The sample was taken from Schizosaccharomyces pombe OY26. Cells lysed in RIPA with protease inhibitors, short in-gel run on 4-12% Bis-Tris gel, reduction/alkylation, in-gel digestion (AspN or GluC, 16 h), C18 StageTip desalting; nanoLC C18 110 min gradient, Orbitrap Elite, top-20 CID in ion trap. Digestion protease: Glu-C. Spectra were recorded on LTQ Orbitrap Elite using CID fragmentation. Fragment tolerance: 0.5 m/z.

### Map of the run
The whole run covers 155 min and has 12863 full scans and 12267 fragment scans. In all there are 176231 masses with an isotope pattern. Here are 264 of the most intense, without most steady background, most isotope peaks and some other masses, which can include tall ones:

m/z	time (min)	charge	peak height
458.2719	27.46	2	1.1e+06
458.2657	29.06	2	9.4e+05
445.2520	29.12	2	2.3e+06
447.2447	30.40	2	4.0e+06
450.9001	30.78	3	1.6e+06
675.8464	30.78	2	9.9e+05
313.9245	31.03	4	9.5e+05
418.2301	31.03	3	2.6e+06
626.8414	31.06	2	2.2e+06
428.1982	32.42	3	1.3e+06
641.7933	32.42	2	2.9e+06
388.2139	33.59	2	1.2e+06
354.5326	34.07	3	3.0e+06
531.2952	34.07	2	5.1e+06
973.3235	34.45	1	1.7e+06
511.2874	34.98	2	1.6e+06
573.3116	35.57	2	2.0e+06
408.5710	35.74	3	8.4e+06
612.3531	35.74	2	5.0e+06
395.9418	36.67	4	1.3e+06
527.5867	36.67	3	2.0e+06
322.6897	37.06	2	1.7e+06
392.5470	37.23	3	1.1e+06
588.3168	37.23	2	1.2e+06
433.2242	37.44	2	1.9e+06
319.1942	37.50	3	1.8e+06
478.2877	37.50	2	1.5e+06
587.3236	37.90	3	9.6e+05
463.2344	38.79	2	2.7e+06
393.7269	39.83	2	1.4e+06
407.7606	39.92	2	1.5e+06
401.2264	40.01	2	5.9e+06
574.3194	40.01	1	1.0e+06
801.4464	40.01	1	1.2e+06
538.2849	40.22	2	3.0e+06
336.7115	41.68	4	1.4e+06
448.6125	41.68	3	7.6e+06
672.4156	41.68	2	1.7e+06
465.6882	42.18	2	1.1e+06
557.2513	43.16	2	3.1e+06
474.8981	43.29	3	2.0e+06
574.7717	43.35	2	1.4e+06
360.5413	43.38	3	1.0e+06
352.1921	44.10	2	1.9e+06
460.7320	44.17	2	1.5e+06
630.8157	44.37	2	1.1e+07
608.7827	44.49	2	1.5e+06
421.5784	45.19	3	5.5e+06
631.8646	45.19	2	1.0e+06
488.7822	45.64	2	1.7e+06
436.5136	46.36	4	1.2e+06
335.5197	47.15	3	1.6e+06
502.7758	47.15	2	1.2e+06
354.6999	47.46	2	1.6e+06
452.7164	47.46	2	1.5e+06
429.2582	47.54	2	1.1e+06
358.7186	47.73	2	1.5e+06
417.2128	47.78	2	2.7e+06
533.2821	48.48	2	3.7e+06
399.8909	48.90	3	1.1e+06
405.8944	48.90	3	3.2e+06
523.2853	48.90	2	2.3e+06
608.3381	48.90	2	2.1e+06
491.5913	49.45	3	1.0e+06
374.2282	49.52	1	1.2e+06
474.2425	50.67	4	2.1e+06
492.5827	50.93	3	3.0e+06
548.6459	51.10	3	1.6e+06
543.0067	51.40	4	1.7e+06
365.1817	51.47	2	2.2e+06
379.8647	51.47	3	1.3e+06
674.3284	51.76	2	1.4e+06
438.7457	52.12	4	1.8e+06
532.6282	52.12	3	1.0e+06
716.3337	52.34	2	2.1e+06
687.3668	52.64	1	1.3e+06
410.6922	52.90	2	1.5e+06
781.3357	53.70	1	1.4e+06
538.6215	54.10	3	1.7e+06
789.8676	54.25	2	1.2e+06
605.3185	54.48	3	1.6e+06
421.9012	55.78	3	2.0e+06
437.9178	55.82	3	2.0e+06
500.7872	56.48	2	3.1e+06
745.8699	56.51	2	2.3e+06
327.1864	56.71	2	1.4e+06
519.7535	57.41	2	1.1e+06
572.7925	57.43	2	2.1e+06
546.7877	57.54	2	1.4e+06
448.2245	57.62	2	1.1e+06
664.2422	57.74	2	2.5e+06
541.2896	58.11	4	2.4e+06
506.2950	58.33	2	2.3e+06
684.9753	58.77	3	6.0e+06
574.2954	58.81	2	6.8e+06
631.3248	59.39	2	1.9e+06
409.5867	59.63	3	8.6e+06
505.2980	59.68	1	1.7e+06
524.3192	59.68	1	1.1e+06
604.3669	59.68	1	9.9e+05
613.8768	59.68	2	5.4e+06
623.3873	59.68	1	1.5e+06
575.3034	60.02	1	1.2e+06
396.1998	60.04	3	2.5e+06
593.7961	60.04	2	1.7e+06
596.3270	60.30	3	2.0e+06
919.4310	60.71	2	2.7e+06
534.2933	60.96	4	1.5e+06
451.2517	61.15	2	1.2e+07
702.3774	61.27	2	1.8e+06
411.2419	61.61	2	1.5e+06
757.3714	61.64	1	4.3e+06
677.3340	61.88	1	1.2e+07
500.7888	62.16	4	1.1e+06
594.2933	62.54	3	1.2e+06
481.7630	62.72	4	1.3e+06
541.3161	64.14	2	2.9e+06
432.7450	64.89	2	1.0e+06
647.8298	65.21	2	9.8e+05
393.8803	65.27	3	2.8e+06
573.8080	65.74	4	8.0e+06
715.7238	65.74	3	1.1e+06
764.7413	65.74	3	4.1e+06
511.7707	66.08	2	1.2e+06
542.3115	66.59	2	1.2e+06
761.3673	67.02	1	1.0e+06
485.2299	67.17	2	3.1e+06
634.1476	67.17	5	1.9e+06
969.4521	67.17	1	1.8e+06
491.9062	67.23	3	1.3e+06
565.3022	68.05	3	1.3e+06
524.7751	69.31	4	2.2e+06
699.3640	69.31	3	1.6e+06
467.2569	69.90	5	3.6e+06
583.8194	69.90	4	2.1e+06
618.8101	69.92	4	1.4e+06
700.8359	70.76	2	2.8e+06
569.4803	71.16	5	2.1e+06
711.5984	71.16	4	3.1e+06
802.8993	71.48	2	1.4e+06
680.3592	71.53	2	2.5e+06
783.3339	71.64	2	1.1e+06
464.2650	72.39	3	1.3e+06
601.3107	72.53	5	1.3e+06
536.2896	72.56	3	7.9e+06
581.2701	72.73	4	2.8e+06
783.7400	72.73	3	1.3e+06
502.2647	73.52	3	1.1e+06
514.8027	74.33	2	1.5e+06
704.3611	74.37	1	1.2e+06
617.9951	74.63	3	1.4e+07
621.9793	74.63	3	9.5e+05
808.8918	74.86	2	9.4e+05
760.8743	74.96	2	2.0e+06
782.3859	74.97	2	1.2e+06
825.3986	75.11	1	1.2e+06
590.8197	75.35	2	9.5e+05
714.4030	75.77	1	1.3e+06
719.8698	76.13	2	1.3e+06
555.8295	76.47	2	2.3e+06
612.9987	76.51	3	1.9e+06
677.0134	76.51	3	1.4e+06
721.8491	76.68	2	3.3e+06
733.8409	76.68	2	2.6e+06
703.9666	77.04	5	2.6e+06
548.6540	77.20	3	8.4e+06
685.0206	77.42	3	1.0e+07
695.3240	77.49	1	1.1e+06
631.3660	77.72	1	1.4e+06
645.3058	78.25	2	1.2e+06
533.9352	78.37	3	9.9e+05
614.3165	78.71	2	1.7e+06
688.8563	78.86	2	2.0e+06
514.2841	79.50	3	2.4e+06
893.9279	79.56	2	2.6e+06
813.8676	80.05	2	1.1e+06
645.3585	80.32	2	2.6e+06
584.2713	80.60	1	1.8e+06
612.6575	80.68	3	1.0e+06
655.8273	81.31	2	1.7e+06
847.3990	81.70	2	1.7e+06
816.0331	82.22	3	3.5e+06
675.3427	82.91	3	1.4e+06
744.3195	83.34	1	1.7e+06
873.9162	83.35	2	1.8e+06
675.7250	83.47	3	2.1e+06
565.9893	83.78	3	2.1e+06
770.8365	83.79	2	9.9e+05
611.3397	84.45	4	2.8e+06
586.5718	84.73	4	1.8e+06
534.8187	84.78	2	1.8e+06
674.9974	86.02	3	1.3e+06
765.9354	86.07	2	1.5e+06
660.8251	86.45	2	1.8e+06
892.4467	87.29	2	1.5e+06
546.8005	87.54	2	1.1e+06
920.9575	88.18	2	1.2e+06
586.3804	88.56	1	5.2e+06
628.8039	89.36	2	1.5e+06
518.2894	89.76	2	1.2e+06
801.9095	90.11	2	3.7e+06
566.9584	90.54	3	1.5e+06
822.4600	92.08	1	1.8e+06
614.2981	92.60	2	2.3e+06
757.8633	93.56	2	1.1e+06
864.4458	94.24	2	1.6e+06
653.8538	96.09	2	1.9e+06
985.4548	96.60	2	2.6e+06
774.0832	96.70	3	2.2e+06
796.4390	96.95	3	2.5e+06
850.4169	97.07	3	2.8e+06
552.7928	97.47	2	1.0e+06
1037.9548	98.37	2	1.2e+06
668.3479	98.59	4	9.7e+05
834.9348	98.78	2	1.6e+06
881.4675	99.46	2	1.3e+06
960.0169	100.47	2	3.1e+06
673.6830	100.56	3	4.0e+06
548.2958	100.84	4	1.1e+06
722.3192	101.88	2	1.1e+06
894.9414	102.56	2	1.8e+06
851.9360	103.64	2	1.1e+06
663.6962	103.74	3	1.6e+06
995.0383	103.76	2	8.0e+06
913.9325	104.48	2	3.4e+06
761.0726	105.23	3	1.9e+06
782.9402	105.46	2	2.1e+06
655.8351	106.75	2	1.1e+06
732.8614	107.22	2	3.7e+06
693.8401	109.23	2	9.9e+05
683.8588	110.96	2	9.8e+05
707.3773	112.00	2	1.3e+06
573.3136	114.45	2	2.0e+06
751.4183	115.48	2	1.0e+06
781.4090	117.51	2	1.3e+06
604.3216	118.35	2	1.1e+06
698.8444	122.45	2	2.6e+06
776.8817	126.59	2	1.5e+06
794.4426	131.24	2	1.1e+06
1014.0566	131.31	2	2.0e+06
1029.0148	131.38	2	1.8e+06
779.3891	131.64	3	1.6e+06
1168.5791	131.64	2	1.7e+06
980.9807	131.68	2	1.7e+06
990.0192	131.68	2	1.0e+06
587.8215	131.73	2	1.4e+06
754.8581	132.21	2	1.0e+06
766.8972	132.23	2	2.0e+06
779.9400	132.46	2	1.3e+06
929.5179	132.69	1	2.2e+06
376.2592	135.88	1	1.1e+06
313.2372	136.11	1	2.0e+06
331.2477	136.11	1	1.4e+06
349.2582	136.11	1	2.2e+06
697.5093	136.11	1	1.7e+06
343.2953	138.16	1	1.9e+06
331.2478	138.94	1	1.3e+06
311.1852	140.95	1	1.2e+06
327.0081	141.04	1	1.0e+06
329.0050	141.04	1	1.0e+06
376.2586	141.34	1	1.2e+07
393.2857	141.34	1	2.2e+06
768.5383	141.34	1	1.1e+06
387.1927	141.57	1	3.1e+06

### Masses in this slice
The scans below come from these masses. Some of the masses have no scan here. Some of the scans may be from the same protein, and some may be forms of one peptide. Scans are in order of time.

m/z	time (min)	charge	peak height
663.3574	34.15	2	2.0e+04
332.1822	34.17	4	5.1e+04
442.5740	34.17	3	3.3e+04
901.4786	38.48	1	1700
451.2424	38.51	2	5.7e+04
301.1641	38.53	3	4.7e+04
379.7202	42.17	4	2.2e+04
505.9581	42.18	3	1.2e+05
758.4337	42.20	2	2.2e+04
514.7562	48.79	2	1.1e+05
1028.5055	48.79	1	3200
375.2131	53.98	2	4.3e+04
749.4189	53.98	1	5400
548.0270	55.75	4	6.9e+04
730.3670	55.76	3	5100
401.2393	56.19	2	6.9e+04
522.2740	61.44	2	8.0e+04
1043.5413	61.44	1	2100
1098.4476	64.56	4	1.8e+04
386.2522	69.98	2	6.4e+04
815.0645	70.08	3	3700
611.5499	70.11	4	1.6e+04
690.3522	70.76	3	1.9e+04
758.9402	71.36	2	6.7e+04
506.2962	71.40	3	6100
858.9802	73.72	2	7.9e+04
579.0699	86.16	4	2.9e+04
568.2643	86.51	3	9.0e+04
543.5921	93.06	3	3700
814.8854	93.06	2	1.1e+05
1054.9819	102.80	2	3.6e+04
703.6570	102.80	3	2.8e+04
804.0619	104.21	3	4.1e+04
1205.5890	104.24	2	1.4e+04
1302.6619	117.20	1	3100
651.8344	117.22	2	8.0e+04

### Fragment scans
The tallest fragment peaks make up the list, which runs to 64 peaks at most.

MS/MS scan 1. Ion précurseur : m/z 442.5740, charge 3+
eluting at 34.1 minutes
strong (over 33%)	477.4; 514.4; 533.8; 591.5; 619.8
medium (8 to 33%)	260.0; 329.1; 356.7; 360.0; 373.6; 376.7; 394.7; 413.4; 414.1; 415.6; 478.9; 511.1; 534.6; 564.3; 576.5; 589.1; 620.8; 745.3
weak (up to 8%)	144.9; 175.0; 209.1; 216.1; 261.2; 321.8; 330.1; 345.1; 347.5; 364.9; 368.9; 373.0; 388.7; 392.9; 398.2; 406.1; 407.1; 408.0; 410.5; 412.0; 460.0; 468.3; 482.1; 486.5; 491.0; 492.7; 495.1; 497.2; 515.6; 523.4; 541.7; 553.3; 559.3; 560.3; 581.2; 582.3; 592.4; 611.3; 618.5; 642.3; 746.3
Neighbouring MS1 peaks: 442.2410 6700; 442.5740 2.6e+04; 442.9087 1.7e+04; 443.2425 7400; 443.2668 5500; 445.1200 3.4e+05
Peaks accounted for: y1 (175.0), y3 (360.0), y5 (559.3), y6 (745.3), y6 2+ (373.6), y8 2+ (477.4), y9 2+ (533.8), y10 2+ (591.5), y10 3+ (394.7), y11 2+ (619.8), b2 (144.9), b3 (260.0), b6 (581.2), b11 2+ (576.5), y5 isotope (560.3), y6 isotope (746.3)
Shortlist:
  SGDIAHWKAGKR (very high, 99%)

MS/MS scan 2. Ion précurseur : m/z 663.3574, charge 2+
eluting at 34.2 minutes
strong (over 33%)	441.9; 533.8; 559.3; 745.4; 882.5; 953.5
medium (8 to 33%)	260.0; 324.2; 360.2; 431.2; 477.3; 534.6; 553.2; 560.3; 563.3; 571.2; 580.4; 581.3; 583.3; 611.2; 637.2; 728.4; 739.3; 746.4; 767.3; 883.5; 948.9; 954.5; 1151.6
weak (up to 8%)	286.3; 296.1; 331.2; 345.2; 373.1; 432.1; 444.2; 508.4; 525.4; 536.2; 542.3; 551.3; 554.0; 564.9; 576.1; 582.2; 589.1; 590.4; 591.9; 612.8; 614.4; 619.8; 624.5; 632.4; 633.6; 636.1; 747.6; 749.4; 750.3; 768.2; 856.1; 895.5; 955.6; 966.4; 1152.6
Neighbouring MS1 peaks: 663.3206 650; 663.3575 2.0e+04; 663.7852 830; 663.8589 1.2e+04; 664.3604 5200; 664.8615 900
Same neutral mass as scan 1, in a different charge state and at about the same time. Shared peaks include scan 1's b3, b6, y3, y5, y6, y8 2+, y9 2+ and y11 2+.
Peaks accounted for: y3 (360.2), y4 (431.2), y5 (559.3), y6 (745.4), y7 (882.5), y7 2+ (441.9), y8 (953.5), y8 2+ (477.3), y9 2+ (533.8), y11 2+ (619.8), b3 (260.0), b4 (373.1), b5 (444.2), b6 (581.3), b7 (767.3), b8 (895.5), b9 (966.4), b11 (1151.6), y5-NH3 (542.3), y6-NH3 (728.4), b6-H2O (563.3), b7-H2O (749.4), a4 (345.2), a7 (739.3), y4 isotope (432.1), y5 isotope (560.3), b6 isotope (582.2), y6 isotope (746.4), b7 isotope (768.2), y7 isotope (883.5), y8 isotope (954.5), b11 isotope (1152.6)
Shortlist:
  SGDIAHWKAGKR (very high, 99%)

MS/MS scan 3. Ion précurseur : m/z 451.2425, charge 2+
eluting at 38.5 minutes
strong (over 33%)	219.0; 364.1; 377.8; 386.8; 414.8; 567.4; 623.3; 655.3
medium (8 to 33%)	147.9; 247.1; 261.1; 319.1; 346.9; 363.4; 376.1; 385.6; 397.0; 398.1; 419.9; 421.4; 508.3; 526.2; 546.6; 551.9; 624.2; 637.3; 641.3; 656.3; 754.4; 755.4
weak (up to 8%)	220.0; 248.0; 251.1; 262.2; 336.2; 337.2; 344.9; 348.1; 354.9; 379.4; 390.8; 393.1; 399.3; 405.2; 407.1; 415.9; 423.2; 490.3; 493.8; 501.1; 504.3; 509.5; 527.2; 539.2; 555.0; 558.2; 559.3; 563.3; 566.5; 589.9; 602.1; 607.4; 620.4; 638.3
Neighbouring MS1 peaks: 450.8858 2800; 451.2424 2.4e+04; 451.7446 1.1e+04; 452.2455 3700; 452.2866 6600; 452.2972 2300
Peaks accounted for: y1 (147.9), y2 (261.1), y3 (398.1), y4 (526.2), y5 (655.3), b2 (247.1), b3 (376.1), b4 (504.3), b5 (641.3), y4-H2O (508.3), y5-H2O (637.3), b5-H2O (623.3), a2 (219.0), y6 2+ or b6 2+ (377.8), y6 or b6 (754.4), y3 isotope (399.3), y4 isotope (527.2), y5 isotope (656.3)
Shortlist:
  FVEKHLE (very high, 99%)

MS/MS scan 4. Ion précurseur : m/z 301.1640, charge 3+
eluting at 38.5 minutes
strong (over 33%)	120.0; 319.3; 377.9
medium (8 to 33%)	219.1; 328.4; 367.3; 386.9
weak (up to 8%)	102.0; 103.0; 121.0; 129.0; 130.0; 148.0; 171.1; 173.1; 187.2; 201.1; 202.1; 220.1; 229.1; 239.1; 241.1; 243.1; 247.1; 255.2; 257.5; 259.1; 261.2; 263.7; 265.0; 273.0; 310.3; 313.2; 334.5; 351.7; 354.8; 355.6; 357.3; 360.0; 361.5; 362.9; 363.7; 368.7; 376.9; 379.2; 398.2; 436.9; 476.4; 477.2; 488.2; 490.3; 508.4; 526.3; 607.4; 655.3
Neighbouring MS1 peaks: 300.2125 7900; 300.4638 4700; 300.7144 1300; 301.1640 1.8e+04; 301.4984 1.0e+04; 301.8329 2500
The same neutral mass as scan 3, in a different charge state and at about the same time. The peaks in common include scan 3's b2, y1, y2 and y4.
Peaks accounted for: y1 (148.0), y2 (261.2), y4 (526.3), y5 2+ (328.4), b2 (247.1), y1-H2O (130.0), y5-H2O 2+ (319.3), b2-H2O (229.1), a2 or y5 3+ (219.1), y6 2+ or b6 2+ (377.9), imm. F (120.0)
Shortlist:
  FVEKHLE (very high, 99%)

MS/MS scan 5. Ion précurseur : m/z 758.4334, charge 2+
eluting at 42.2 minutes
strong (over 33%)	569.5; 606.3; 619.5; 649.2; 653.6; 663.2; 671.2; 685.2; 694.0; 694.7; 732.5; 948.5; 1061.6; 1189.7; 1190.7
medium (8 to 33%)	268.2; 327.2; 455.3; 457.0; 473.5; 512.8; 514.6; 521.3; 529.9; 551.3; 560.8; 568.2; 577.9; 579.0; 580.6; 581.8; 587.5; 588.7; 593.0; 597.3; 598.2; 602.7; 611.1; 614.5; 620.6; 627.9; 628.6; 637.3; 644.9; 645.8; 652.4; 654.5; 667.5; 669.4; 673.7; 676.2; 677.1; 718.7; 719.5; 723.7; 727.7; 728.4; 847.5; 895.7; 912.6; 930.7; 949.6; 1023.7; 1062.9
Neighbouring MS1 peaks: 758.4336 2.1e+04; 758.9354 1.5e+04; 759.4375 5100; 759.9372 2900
Peaks accounted for: y8 (847.5), y9 (948.5), y10 (1061.6), y11 (1189.7), y12 2+ (673.7), b3 (327.2), b4 (455.3), b5 (568.2), b6 (669.4), b8 (912.6), b5-NH3 (551.3), b6-NH3 (652.4), b10-NH3 (1023.7), y9 isotope (949.6), y11 isotope (1190.7)
Shortlist:
  GLRKITSRGANTLE (very high, 99%)

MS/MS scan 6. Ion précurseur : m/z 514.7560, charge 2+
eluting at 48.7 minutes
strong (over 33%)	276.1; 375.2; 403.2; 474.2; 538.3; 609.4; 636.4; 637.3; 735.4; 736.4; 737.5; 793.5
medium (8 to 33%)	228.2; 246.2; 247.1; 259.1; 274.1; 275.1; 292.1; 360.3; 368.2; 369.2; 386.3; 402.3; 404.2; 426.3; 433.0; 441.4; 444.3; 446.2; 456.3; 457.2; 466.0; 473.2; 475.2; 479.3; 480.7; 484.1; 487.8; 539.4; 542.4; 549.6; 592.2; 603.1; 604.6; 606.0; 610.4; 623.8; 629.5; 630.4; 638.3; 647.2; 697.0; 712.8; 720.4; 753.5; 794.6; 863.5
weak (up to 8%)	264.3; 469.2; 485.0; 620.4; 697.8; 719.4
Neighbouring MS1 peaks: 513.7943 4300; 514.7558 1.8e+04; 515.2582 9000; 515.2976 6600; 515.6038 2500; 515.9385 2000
Peaks accounted for: y2 (276.1), y3 (375.2), y4 (538.3), y5 (609.4), y6 (737.5), b2 (292.1), b6 (753.5), y6-H2O (719.4), y6-NH3 (720.4), b2-H2O (274.1), b3-H2O (402.3), b3-NH3 (403.2), b4-H2O (473.2), b4-NH3 (474.2), b5-NH3 (637.3), b6-H2O (735.4), b7-H2O (863.5), a2 (264.3), b3-NH3 isotope (404.2), b4-NH3 isotope (475.2), y4 isotope (539.4), y5 isotope (610.4), b5-NH3 isotope (638.3)
Shortlist:
  QYQAYVKE (very high, 99%)

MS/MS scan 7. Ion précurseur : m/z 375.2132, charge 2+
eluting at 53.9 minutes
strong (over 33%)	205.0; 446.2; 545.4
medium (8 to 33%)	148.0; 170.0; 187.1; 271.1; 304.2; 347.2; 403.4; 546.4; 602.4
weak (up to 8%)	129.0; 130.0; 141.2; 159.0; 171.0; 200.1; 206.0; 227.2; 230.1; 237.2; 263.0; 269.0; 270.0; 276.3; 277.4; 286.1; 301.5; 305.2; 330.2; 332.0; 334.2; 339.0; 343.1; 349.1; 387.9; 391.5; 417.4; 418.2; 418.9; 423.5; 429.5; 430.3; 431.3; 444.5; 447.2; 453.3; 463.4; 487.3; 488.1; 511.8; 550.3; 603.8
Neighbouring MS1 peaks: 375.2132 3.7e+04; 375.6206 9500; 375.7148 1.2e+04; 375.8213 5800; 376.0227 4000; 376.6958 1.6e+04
Peaks accounted for: y1 (148.0), y2 (205.0), y3 (304.2), y4 (403.4), y5 (550.3), b2 (200.1), b3 (347.2), b4 (446.2), b5 (545.4), b6 (602.4), y1-H2O (130.0), y2-H2O (187.1), y3-H2O (286.1), b4 isotope (447.2), b5 isotope (546.4)
Shortlist:
  KAFVVGE (very high, 99%)

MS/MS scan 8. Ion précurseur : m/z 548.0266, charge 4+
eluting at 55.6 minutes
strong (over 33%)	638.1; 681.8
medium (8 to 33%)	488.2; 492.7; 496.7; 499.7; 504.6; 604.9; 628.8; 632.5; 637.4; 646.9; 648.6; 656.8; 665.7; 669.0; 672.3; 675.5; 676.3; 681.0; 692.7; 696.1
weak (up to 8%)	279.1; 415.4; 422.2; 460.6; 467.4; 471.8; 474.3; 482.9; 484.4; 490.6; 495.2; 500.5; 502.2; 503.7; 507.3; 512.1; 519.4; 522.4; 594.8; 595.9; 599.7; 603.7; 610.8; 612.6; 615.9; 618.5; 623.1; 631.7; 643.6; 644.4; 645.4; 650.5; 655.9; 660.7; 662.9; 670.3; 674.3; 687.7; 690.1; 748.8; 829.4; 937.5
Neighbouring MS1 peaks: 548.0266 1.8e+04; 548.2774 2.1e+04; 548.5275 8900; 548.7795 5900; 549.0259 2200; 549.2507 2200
Peaks accounted for: y2 (279.1), y5 (670.3), y11 2+ (681.0), y17 3+ (669.0), y18 3+ (692.7), b4 (502.2), b8 (829.4), b9 2+ (496.7), b16 3+ (604.9), b17 3+ (638.1), b18 3+ (681.8), b9-NH3 2+ or b9-H2O 2+ (488.2)
Shortlist:
  NAC[+57.0215]RAAGKYLTKGKEYVME (very high, 99%)

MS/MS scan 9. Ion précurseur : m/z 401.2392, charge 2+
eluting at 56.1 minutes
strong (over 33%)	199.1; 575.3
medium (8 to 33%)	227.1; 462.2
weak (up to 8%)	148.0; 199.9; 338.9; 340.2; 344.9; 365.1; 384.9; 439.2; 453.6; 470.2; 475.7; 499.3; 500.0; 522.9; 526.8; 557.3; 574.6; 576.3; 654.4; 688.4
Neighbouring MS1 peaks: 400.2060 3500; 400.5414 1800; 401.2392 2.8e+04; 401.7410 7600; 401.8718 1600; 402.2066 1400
Peaks accounted for: y1 (148.0), y4 (462.2), y5 (575.3), y6 (688.4), b2 (227.1), b6 (654.4), y5-H2O (557.3), a2 (199.1), y5 isotope (576.3)
Shortlist:
  LLIKDAE (high, 85%)

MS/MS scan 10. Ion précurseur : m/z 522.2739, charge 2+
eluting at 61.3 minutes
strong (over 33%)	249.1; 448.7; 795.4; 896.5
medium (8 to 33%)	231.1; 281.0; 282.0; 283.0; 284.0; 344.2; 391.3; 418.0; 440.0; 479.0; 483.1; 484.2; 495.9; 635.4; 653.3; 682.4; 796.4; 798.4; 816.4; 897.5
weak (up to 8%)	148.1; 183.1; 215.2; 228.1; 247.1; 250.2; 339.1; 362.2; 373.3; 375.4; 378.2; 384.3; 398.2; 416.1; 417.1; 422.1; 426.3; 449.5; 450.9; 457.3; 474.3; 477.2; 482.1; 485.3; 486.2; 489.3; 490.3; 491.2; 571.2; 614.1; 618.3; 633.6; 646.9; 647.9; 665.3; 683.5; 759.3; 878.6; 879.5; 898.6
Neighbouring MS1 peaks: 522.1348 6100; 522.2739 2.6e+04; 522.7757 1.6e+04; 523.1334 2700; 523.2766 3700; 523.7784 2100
Peaks accounted for: y1 (148.1), y2 (249.1), y3 (362.2), y5 (653.3), y6 (816.4), b2 (228.1), b3 (391.3), b5 (682.4), b6 (795.4), b7 (896.5), b7 2+ (448.7), y2-H2O (231.1), y3-H2O (344.2), y5-H2O (635.4), y6-H2O (798.4), b3-H2O (373.3), b5-NH3 (665.3), b7-H2O (878.6), b5 isotope (683.5), b6 isotope (796.4), b7 isotope (897.5)
Shortlist:
  KVYQYLTE (very high, 99%)

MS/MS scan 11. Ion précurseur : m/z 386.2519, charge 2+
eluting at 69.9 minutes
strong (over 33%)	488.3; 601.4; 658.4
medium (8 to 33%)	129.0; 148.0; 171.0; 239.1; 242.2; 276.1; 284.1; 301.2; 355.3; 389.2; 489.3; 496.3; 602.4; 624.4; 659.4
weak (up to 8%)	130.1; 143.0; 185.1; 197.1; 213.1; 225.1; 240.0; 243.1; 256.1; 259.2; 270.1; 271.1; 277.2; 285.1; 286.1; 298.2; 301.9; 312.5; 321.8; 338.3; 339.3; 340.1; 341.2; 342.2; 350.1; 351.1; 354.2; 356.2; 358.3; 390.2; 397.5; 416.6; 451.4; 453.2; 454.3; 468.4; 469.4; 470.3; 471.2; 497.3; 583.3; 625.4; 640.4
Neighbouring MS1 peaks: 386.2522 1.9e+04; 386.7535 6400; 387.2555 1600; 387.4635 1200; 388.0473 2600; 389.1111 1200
Peaks accounted for: y1 (148.0), y2 (276.1), y3 (389.2), y4 (488.3), y5 (601.4), y5 2+ (301.2), y6 (658.4), b2 (171.0), b3 (284.1), b5 (496.3), b6 (624.4), a2 (143.0), a3 (256.1), a4 (355.3), a5 (468.4), y3 isotope (390.2), y4 isotope (489.3), b5 isotope (497.3), y5 isotope (602.4), b6 isotope (625.4), y6 isotope (659.4)
Shortlist:
  LGIVLKE (very high, 99%)

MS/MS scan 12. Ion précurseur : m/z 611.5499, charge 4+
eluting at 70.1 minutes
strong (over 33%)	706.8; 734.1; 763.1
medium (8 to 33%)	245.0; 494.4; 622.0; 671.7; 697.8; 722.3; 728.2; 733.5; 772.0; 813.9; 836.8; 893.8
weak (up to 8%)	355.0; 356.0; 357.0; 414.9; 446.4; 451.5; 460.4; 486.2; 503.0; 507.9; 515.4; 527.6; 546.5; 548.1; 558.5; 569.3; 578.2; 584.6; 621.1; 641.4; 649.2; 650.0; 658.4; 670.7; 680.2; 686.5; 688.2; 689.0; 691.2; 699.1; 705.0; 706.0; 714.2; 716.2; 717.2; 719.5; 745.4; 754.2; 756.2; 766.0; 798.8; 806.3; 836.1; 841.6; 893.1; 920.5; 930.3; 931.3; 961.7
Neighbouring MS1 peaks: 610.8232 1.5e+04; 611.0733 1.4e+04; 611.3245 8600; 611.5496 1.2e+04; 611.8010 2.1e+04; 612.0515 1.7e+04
Peaks accounted for: y2 (245.0), y6 (680.2), y13 2+ (763.1), y14 2+ (836.8), y15 2+ (893.8), b4 (486.2), b6 (658.4), b19 3+ (734.1)
Shortlist:
  MKLLTANFLNC[+57.0215]SNKKC[+57.0215]TSSPE (very high, 99%)

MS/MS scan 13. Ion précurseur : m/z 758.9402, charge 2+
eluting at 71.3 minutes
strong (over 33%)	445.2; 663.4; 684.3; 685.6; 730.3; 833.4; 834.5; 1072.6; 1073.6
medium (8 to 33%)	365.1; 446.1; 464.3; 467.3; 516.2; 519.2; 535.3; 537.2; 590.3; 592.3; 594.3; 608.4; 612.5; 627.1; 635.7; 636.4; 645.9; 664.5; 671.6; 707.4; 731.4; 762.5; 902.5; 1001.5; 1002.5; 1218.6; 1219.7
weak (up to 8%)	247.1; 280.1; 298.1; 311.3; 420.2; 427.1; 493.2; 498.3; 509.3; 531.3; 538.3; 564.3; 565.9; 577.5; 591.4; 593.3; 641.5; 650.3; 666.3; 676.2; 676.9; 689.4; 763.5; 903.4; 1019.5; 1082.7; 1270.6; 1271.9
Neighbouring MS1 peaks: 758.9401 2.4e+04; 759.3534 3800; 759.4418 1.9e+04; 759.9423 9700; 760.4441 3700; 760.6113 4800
Peaks accounted for: y2 (247.1), y4 (445.2), y5 (516.2), y7 (684.3), y13 (1218.6), b5 (467.3), b6 (564.3), b7 (663.4), b8 (762.5), b9 (833.4), b11 (1001.5), b12 (1072.6), b14 (1270.6), y5-H2O (498.3), y7-H2O (666.3), a10 (902.5), y4 isotope (446.1), b7 isotope (664.5), b8 isotope (763.5), b9 isotope (834.5), b11 isotope (1002.5), b12 isotope (1073.6), y13 isotope (1219.7)
Shortlist:
  VAKPAPVVAPAAPTVE (very high, 99%)

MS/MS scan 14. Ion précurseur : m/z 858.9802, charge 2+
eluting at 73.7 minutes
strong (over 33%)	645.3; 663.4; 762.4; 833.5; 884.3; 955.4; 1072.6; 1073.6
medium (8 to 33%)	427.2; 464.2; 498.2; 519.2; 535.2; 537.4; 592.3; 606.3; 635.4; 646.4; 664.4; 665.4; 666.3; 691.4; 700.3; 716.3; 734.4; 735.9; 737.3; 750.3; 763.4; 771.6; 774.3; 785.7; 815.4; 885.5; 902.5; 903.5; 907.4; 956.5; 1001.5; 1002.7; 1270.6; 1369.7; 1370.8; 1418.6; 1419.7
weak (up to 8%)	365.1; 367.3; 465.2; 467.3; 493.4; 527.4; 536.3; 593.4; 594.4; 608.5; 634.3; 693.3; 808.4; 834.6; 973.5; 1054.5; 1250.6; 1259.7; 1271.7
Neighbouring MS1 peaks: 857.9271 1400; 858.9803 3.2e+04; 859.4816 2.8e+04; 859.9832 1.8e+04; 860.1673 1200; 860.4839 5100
Against scan 13, this peptide measures about 200.08 Da heavier. Shared peaks include that scan's b5, b7, b8, b9, b11, b12 and b14. Moved by the same mass: that scan's y4 to 645.3 (y6 here), y5 to 716.3 (y7 here), y7 to 884.3 (y9 here), y13 to 1418.6 (y15 here).
Peaks accounted for: y6 (645.3), y7 (716.3), y9 (884.3), y10 (955.4), y13 (1250.6), y15 (1418.6), b5 (467.3), b7 (663.4), b8 (762.4), b9 (833.5), b11 (1001.5), b12 (1072.6), b14 (1270.6), b15 (1369.7), b9-H2O (815.4), a7 (635.4), a8 (734.4), a11 (973.5), y6 isotope (646.4), b7 isotope (664.4), b8 isotope (763.4), b9 isotope (834.6), y10 isotope (956.5), b11 isotope (1002.7), b12 isotope (1073.6), b14 isotope (1271.7), b15 isotope (1370.8), y15 isotope (1419.7)
Shortlist:
  VAKPAPVVAPAAPTVEAE (very high, 99%)

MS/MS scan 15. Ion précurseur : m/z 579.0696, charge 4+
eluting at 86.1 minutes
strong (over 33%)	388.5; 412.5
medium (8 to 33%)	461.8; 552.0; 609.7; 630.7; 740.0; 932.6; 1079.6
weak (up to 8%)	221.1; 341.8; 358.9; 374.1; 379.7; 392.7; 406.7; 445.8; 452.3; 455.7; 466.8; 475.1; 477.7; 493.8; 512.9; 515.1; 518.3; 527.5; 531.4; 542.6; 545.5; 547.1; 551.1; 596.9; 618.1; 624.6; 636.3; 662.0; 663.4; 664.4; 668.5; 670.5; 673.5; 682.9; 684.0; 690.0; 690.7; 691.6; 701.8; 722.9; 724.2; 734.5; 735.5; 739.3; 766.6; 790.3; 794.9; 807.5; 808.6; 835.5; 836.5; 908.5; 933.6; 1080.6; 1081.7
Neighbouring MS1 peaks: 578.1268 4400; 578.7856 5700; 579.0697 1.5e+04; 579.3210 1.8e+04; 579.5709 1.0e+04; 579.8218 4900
Peaks accounted for: y5 (663.4), y6 (734.5), y7 (835.5), y8 (932.6), y9 (1079.6), b4 (452.3), b11 3+ (412.5), b13 2+ (740.0), b11-NH3 2+ (609.7), y5 isotope (664.4), y6 isotope (735.5), y7 isotope (836.5), y8 isotope (933.6), y9 isotope (1080.6)
Shortlist:
  [-17.0265]-QALRAARRVNDFPTAVRIFE (very high, 98%)

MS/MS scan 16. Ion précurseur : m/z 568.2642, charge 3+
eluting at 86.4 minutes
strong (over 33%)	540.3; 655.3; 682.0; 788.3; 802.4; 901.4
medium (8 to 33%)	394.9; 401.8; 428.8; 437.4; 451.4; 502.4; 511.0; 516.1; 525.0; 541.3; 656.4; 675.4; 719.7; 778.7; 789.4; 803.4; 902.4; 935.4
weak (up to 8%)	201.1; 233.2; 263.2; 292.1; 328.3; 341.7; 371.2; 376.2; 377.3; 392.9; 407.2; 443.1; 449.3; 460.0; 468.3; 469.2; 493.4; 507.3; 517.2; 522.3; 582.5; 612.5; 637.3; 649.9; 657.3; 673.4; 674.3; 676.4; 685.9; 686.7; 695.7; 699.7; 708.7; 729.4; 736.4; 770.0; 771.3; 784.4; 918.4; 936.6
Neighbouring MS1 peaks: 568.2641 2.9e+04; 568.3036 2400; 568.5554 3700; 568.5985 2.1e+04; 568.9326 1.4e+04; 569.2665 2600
Peaks accounted for: y3 (377.3), y4 (540.3), y5 (655.3), y6 (802.4), y6 2+ (401.8), b5 (673.4), b6 (788.3), b6 2+ (394.9), b7 (901.4), b7 2+ (451.4), b8 2+ (525.0), b12 2+ (778.7), y4-H2O (522.3), y5-H2O (637.3), y6-H2O (784.4), b6-NH3 (771.3), y4 isotope (541.3), y5 isotope (656.4), b5 isotope (674.3), b6 isotope (789.4), y6 isotope (803.4), b7 isotope (902.4)
Shortlist:
  IMHYQDLFDYKTE (very high, 99%)

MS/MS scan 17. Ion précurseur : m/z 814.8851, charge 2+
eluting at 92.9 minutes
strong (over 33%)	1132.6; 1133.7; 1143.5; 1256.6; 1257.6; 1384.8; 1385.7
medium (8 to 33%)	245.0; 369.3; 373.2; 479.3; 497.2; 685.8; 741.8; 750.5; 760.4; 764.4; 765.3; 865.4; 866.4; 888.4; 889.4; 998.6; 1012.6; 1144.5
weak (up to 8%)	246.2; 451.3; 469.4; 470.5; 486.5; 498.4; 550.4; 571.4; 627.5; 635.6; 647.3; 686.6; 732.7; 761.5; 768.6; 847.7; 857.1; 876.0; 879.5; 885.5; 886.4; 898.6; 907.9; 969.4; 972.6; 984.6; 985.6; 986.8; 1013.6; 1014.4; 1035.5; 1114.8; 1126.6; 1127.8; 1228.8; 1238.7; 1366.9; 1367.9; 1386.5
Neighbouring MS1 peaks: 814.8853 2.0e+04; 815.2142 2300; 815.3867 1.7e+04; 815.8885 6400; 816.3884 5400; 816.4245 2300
Peaks accounted for: y2 (245.0), y3 (373.2), y4 (486.5), y6 (764.4), y7 (879.5), y9 (1035.5), y10 (1132.6), y11 2+ (635.6), y12 2+ (685.8), b4 (497.2), b7 (750.5), b8 (865.4), b9 (1012.6), b10 (1143.5), b11 (1256.6), b12 (1384.8), b4-H2O (479.3), b11-H2O (1238.7), a9 (984.6), b4 isotope (498.4), y6 isotope (765.3), b8 isotope (866.4), b9 isotope (1013.6), y10 isotope (1133.7), b10 isotope (1144.5), b11 isotope (1257.6), b12 isotope (1385.7)
Shortlist:
  [+42.0106]-TDTHPGVDFMIKPE (very high, 99%)

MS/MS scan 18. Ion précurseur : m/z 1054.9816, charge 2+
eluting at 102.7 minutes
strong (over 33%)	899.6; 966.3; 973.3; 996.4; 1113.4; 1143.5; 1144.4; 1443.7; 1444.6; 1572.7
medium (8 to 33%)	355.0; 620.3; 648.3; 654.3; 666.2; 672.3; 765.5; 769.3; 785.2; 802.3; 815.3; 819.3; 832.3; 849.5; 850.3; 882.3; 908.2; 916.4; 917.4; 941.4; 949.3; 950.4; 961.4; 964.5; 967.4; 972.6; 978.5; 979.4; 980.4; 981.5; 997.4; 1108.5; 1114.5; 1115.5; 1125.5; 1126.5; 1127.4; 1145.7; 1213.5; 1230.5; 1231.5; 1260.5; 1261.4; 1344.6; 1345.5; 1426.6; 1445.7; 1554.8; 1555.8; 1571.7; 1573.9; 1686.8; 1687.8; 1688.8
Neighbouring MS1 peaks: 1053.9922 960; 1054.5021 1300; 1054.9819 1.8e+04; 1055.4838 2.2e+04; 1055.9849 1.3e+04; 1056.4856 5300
Peaks accounted for: y5 (666.2), y8 (966.3), y9 (1113.4), y10 (1260.5), y15 2+ (941.4), b5 (620.3), b7 (849.5), b8 (996.4), b9 (1143.5), b10 (1230.5), b11 (1344.6), b12 (1443.7), b13 (1571.7), b14 (1686.8), b16 2+ (981.5), y5-H2O (648.3), y8-NH3 (949.3), b7-NH3 (832.3), b8-H2O (978.5), b8-NH3 (979.4), b9-H2O (1125.5), b10-NH3 (1213.5), b12-NH3 (1426.6), y8 isotope (967.4), b8-NH3 isotope (980.4), b8 isotope (997.4), y9 isotope (1114.5), b9 isotope (1144.4), b10 isotope (1231.5), b11 isotope (1345.5), b12 isotope (1444.6), b14 isotope (1687.8)
Shortlist:
  INTKYNDFFSNVQDQFE (very high, 99%)

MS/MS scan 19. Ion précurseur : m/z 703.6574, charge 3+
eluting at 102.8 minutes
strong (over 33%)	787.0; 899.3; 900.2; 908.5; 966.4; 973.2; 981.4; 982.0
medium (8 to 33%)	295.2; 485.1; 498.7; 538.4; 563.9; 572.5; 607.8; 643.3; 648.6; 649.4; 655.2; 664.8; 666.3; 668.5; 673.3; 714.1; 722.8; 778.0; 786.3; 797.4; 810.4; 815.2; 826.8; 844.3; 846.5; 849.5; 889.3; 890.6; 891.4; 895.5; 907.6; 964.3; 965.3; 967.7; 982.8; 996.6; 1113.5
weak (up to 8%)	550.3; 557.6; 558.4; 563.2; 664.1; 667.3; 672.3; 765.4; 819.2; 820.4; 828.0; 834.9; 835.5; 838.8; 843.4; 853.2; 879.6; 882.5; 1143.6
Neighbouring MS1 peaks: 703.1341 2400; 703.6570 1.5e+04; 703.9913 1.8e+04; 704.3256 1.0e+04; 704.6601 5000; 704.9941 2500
Same neutral mass as scan 18, at another charge and at about the same time. Recurring here: scan 18's b7, b8, b9, b16 2+, y5, y8 and y9.
Peaks accounted for: y2 (295.2), y4 (538.4), y5 (666.3), y6 (765.4), y7 (879.6), y8 (966.4), y9 (1113.5), b7 (849.5), b8 (996.6), b8 2+ (498.7), b9 (1143.6), b9 2+ (572.5), b11 2+ (673.3), b12 2+ (722.8), b13 2+ (786.3), b14 2+ (844.3), b16 2+ (981.4), y5 isotope (667.3)
Shortlist:
  INTKYNDFFSNVQDQFE (very high, 99%)

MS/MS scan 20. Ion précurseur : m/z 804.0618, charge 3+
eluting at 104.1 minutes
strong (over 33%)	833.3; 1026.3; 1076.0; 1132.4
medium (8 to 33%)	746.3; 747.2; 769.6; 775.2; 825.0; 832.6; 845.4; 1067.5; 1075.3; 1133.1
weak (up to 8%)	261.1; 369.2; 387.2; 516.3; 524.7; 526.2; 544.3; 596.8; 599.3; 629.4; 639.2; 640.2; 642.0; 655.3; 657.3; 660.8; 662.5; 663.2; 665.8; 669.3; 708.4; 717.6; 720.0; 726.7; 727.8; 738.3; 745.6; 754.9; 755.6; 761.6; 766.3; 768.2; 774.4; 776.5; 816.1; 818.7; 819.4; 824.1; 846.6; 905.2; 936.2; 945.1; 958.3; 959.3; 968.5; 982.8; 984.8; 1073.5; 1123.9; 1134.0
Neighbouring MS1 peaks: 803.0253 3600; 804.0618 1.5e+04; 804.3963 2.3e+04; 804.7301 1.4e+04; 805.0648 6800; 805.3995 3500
Peaks accounted for: y2 (261.1), y7 (746.3), y8 (845.4), y10 (1073.5), b11 2+ (669.3), b14 2+ (833.3), b17 2+ (968.5), b18 2+ (1026.3), b19 2+ (1075.3), b20 2+ (1132.4), y5-H2O (544.3), b13-NH3 2+ (775.2), y7 isotope (747.2)
Shortlist:
  LQRGLNNC[+57.0215]FAYDIVPSSDVIE (high, 90%)

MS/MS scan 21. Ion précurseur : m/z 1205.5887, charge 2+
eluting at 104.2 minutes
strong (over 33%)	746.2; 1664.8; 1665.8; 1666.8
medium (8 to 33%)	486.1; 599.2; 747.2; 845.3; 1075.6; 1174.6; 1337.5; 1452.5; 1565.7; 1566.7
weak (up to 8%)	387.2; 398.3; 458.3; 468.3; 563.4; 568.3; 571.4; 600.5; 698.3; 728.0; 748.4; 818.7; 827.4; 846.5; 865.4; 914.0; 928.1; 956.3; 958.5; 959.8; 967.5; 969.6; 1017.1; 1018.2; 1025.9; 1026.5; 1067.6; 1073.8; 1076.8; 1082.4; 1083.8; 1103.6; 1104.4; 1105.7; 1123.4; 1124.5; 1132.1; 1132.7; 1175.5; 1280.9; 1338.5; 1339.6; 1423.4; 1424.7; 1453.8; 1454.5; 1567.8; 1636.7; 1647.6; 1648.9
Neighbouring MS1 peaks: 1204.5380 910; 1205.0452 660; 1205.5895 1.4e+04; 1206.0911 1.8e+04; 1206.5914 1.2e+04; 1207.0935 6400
Same neutral mass as scan 20, in a different charge state and at about the same time. Shared peaks include that scan's b18 2+, y7 and y8.
Peaks accounted for: y7 (746.2), y8 (845.3), y9 (958.5), y13 (1454.5), b5 (568.3), b8 (956.3), b9 (1103.6), b10 (1174.6), b11 (1337.5), b12 (1452.5), b13 (1565.7), b14 (1664.8), b18 2+ (1025.9), y8-H2O (827.4), b14-NH3 (1647.6), a14 (1636.7), b19 2+ or a9 (1075.6), y7 isotope (747.2), y8 isotope (846.5), b9 isotope (1104.4), b10 isotope (1175.5), b11 isotope (1338.5), b13 isotope (1566.7), b14 isotope (1665.8)
Shortlist:
  LQRGLNNC[+57.0215]FAYDIVPSSDVIE (very high, 99%)

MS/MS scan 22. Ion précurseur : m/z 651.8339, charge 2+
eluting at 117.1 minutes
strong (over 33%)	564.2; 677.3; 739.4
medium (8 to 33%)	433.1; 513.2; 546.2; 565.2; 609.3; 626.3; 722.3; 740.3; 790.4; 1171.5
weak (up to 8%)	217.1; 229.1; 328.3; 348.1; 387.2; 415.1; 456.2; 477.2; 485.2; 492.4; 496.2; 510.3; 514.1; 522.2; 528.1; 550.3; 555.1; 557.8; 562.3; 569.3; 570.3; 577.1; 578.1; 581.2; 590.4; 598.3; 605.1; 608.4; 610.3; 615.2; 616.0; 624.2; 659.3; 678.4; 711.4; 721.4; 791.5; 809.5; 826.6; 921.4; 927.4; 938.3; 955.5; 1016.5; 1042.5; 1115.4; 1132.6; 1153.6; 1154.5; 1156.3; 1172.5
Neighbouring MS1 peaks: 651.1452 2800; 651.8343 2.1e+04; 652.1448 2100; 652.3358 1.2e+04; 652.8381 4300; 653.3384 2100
Peaks accounted for: y3 (348.1), y4 (477.2), y5 (564.2), y6 (677.3), y7 (790.4), y8 (921.4), y10 (1132.6), b5 (513.2), b6 (626.3), b7 (739.4), b9 (955.5), b10 (1042.5), b11 (1171.5), y5-H2O (546.2), y6-H2O (659.3), b5-NH3 (496.2), b6-NH3 (609.3), b7-H2O (721.4), b7-NH3 (722.3), b9-NH3 (938.3), b11-NH3 (1154.5), a6 (598.3), a7 (711.4), a9 (927.4), b5 isotope (514.1), y5 isotope (565.2), b6-NH3 isotope (610.3), y6 isotope (678.4), b7 isotope (740.3), y7 isotope (791.5), b11 isotope (1172.5)
Shortlist:
  GIPNMLLSESEI (very high, 99%)

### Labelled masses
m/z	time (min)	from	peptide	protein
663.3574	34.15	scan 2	SGDIAHWKAGKR	SPAC27E2.03c
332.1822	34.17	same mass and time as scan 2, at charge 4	SGDIAHWKAGKR	SPAC27E2.03c
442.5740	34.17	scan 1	SGDIAHWKAGKR	SPAC27E2.03c
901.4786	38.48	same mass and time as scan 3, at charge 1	FVEKHLE	SPAC27E2.03c
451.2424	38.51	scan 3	FVEKHLE	SPAC27E2.03c
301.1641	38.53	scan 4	FVEKHLE	SPAC27E2.03c
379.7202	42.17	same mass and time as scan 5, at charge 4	GLRKITSRGANTLE	SPAC27E2.03c
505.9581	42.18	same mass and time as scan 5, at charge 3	GLRKITSRGANTLE	SPAC27E2.03c
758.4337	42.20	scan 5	GLRKITSRGANTLE	SPAC27E2.03c
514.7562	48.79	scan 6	QYQAYVKE	cox6
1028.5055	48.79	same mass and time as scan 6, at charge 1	QYQAYVKE	cox6
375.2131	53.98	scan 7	KAFVVGE	SPAC27E2.03c
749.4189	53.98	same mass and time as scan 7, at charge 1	KAFVVGE	SPAC27E2.03c
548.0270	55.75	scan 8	NAC[+57.0215]RAAGKYLTKGKEYVME	SPAC27E2.03c
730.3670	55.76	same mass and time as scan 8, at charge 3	NAC[+57.0215]RAAGKYLTKGKEYVME	SPAC27E2.03c
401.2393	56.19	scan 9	LLIKDAE	SPAC27E2.03c (or a close relative)
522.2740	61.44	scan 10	KVYQYLTE	SPAC27E2.03c
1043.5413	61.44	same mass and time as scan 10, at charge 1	KVYQYLTE	SPAC27E2.03c
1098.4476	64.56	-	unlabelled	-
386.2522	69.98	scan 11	LGIVLKE	cox6
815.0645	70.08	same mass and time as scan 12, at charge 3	MKLLTANFLNC[+57.0215]SNKKC[+57.0215]TSSPE	trm112
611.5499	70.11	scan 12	MKLLTANFLNC[+57.0215]SNKKC[+57.0215]TSSPE	trm112
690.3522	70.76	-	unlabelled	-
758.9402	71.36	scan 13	VAKPAPVVAPAAPTVE	cbf5
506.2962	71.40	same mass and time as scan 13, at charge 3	VAKPAPVVAPAAPTVE	cbf5
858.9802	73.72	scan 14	VAKPAPVVAPAAPTVEAE	cbf5
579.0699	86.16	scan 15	[-17.0265]-QALRAARRVNDFPTAVRIFE	cox6
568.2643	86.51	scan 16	IMHYQDLFDYKTE	SPAC27E2.03c
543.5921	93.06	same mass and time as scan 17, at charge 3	[+42.0106]-TDTHPGVDFMIKPE	cbf5
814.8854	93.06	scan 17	[+42.0106]-TDTHPGVDFMIKPE	cbf5
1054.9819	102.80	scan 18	INTKYNDFFSNVQDQFE	cox6
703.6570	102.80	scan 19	INTKYNDFFSNVQDQFE	cox6
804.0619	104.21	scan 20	LQRGLNNC[+57.0215]FAYDIVPSSDVIE	cox6
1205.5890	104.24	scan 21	LQRGLNNC[+57.0215]FAYDIVPSSDVIE	cox6
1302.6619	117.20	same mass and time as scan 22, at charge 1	GIPNMLLSESEI	trm112
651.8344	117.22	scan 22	GIPNMLLSESEI	trm112

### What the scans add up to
- Scans 1, 2, 3, 4, 5, 7, 8, 9, 10 and 16: 8 peptides of Obg-like ATPase 1 (SPAC27E2.03c, O13998). These scans cover residues 151-178, 191-198 and 342-392 of its 392 residues. 1 of the peptides could also come from a close relative.
- Scans 6, 11, 15, 18, 19, 20 and 21: 5 peptides of Cytochrome c oxidase subunit 6, mitochondrial (cox6, Q9UTF6). These scans cover residues 47-104, 115-122 and 130-136 of its 140 residues.
- Scans 12 and 22: 2 peptides of Multifunctional methyltransferase subunit trm112 (trm112, Q09723). These scans cover residues 1-21 and 115-126 of its 126 residues.
- Scans 13, 14 and 17: 3 peptides of H/ACA ribonucleoprotein complex subunit cbf5 (cbf5, O14007). These scans cover residues 2-15 and 401-418 of its 474 residues.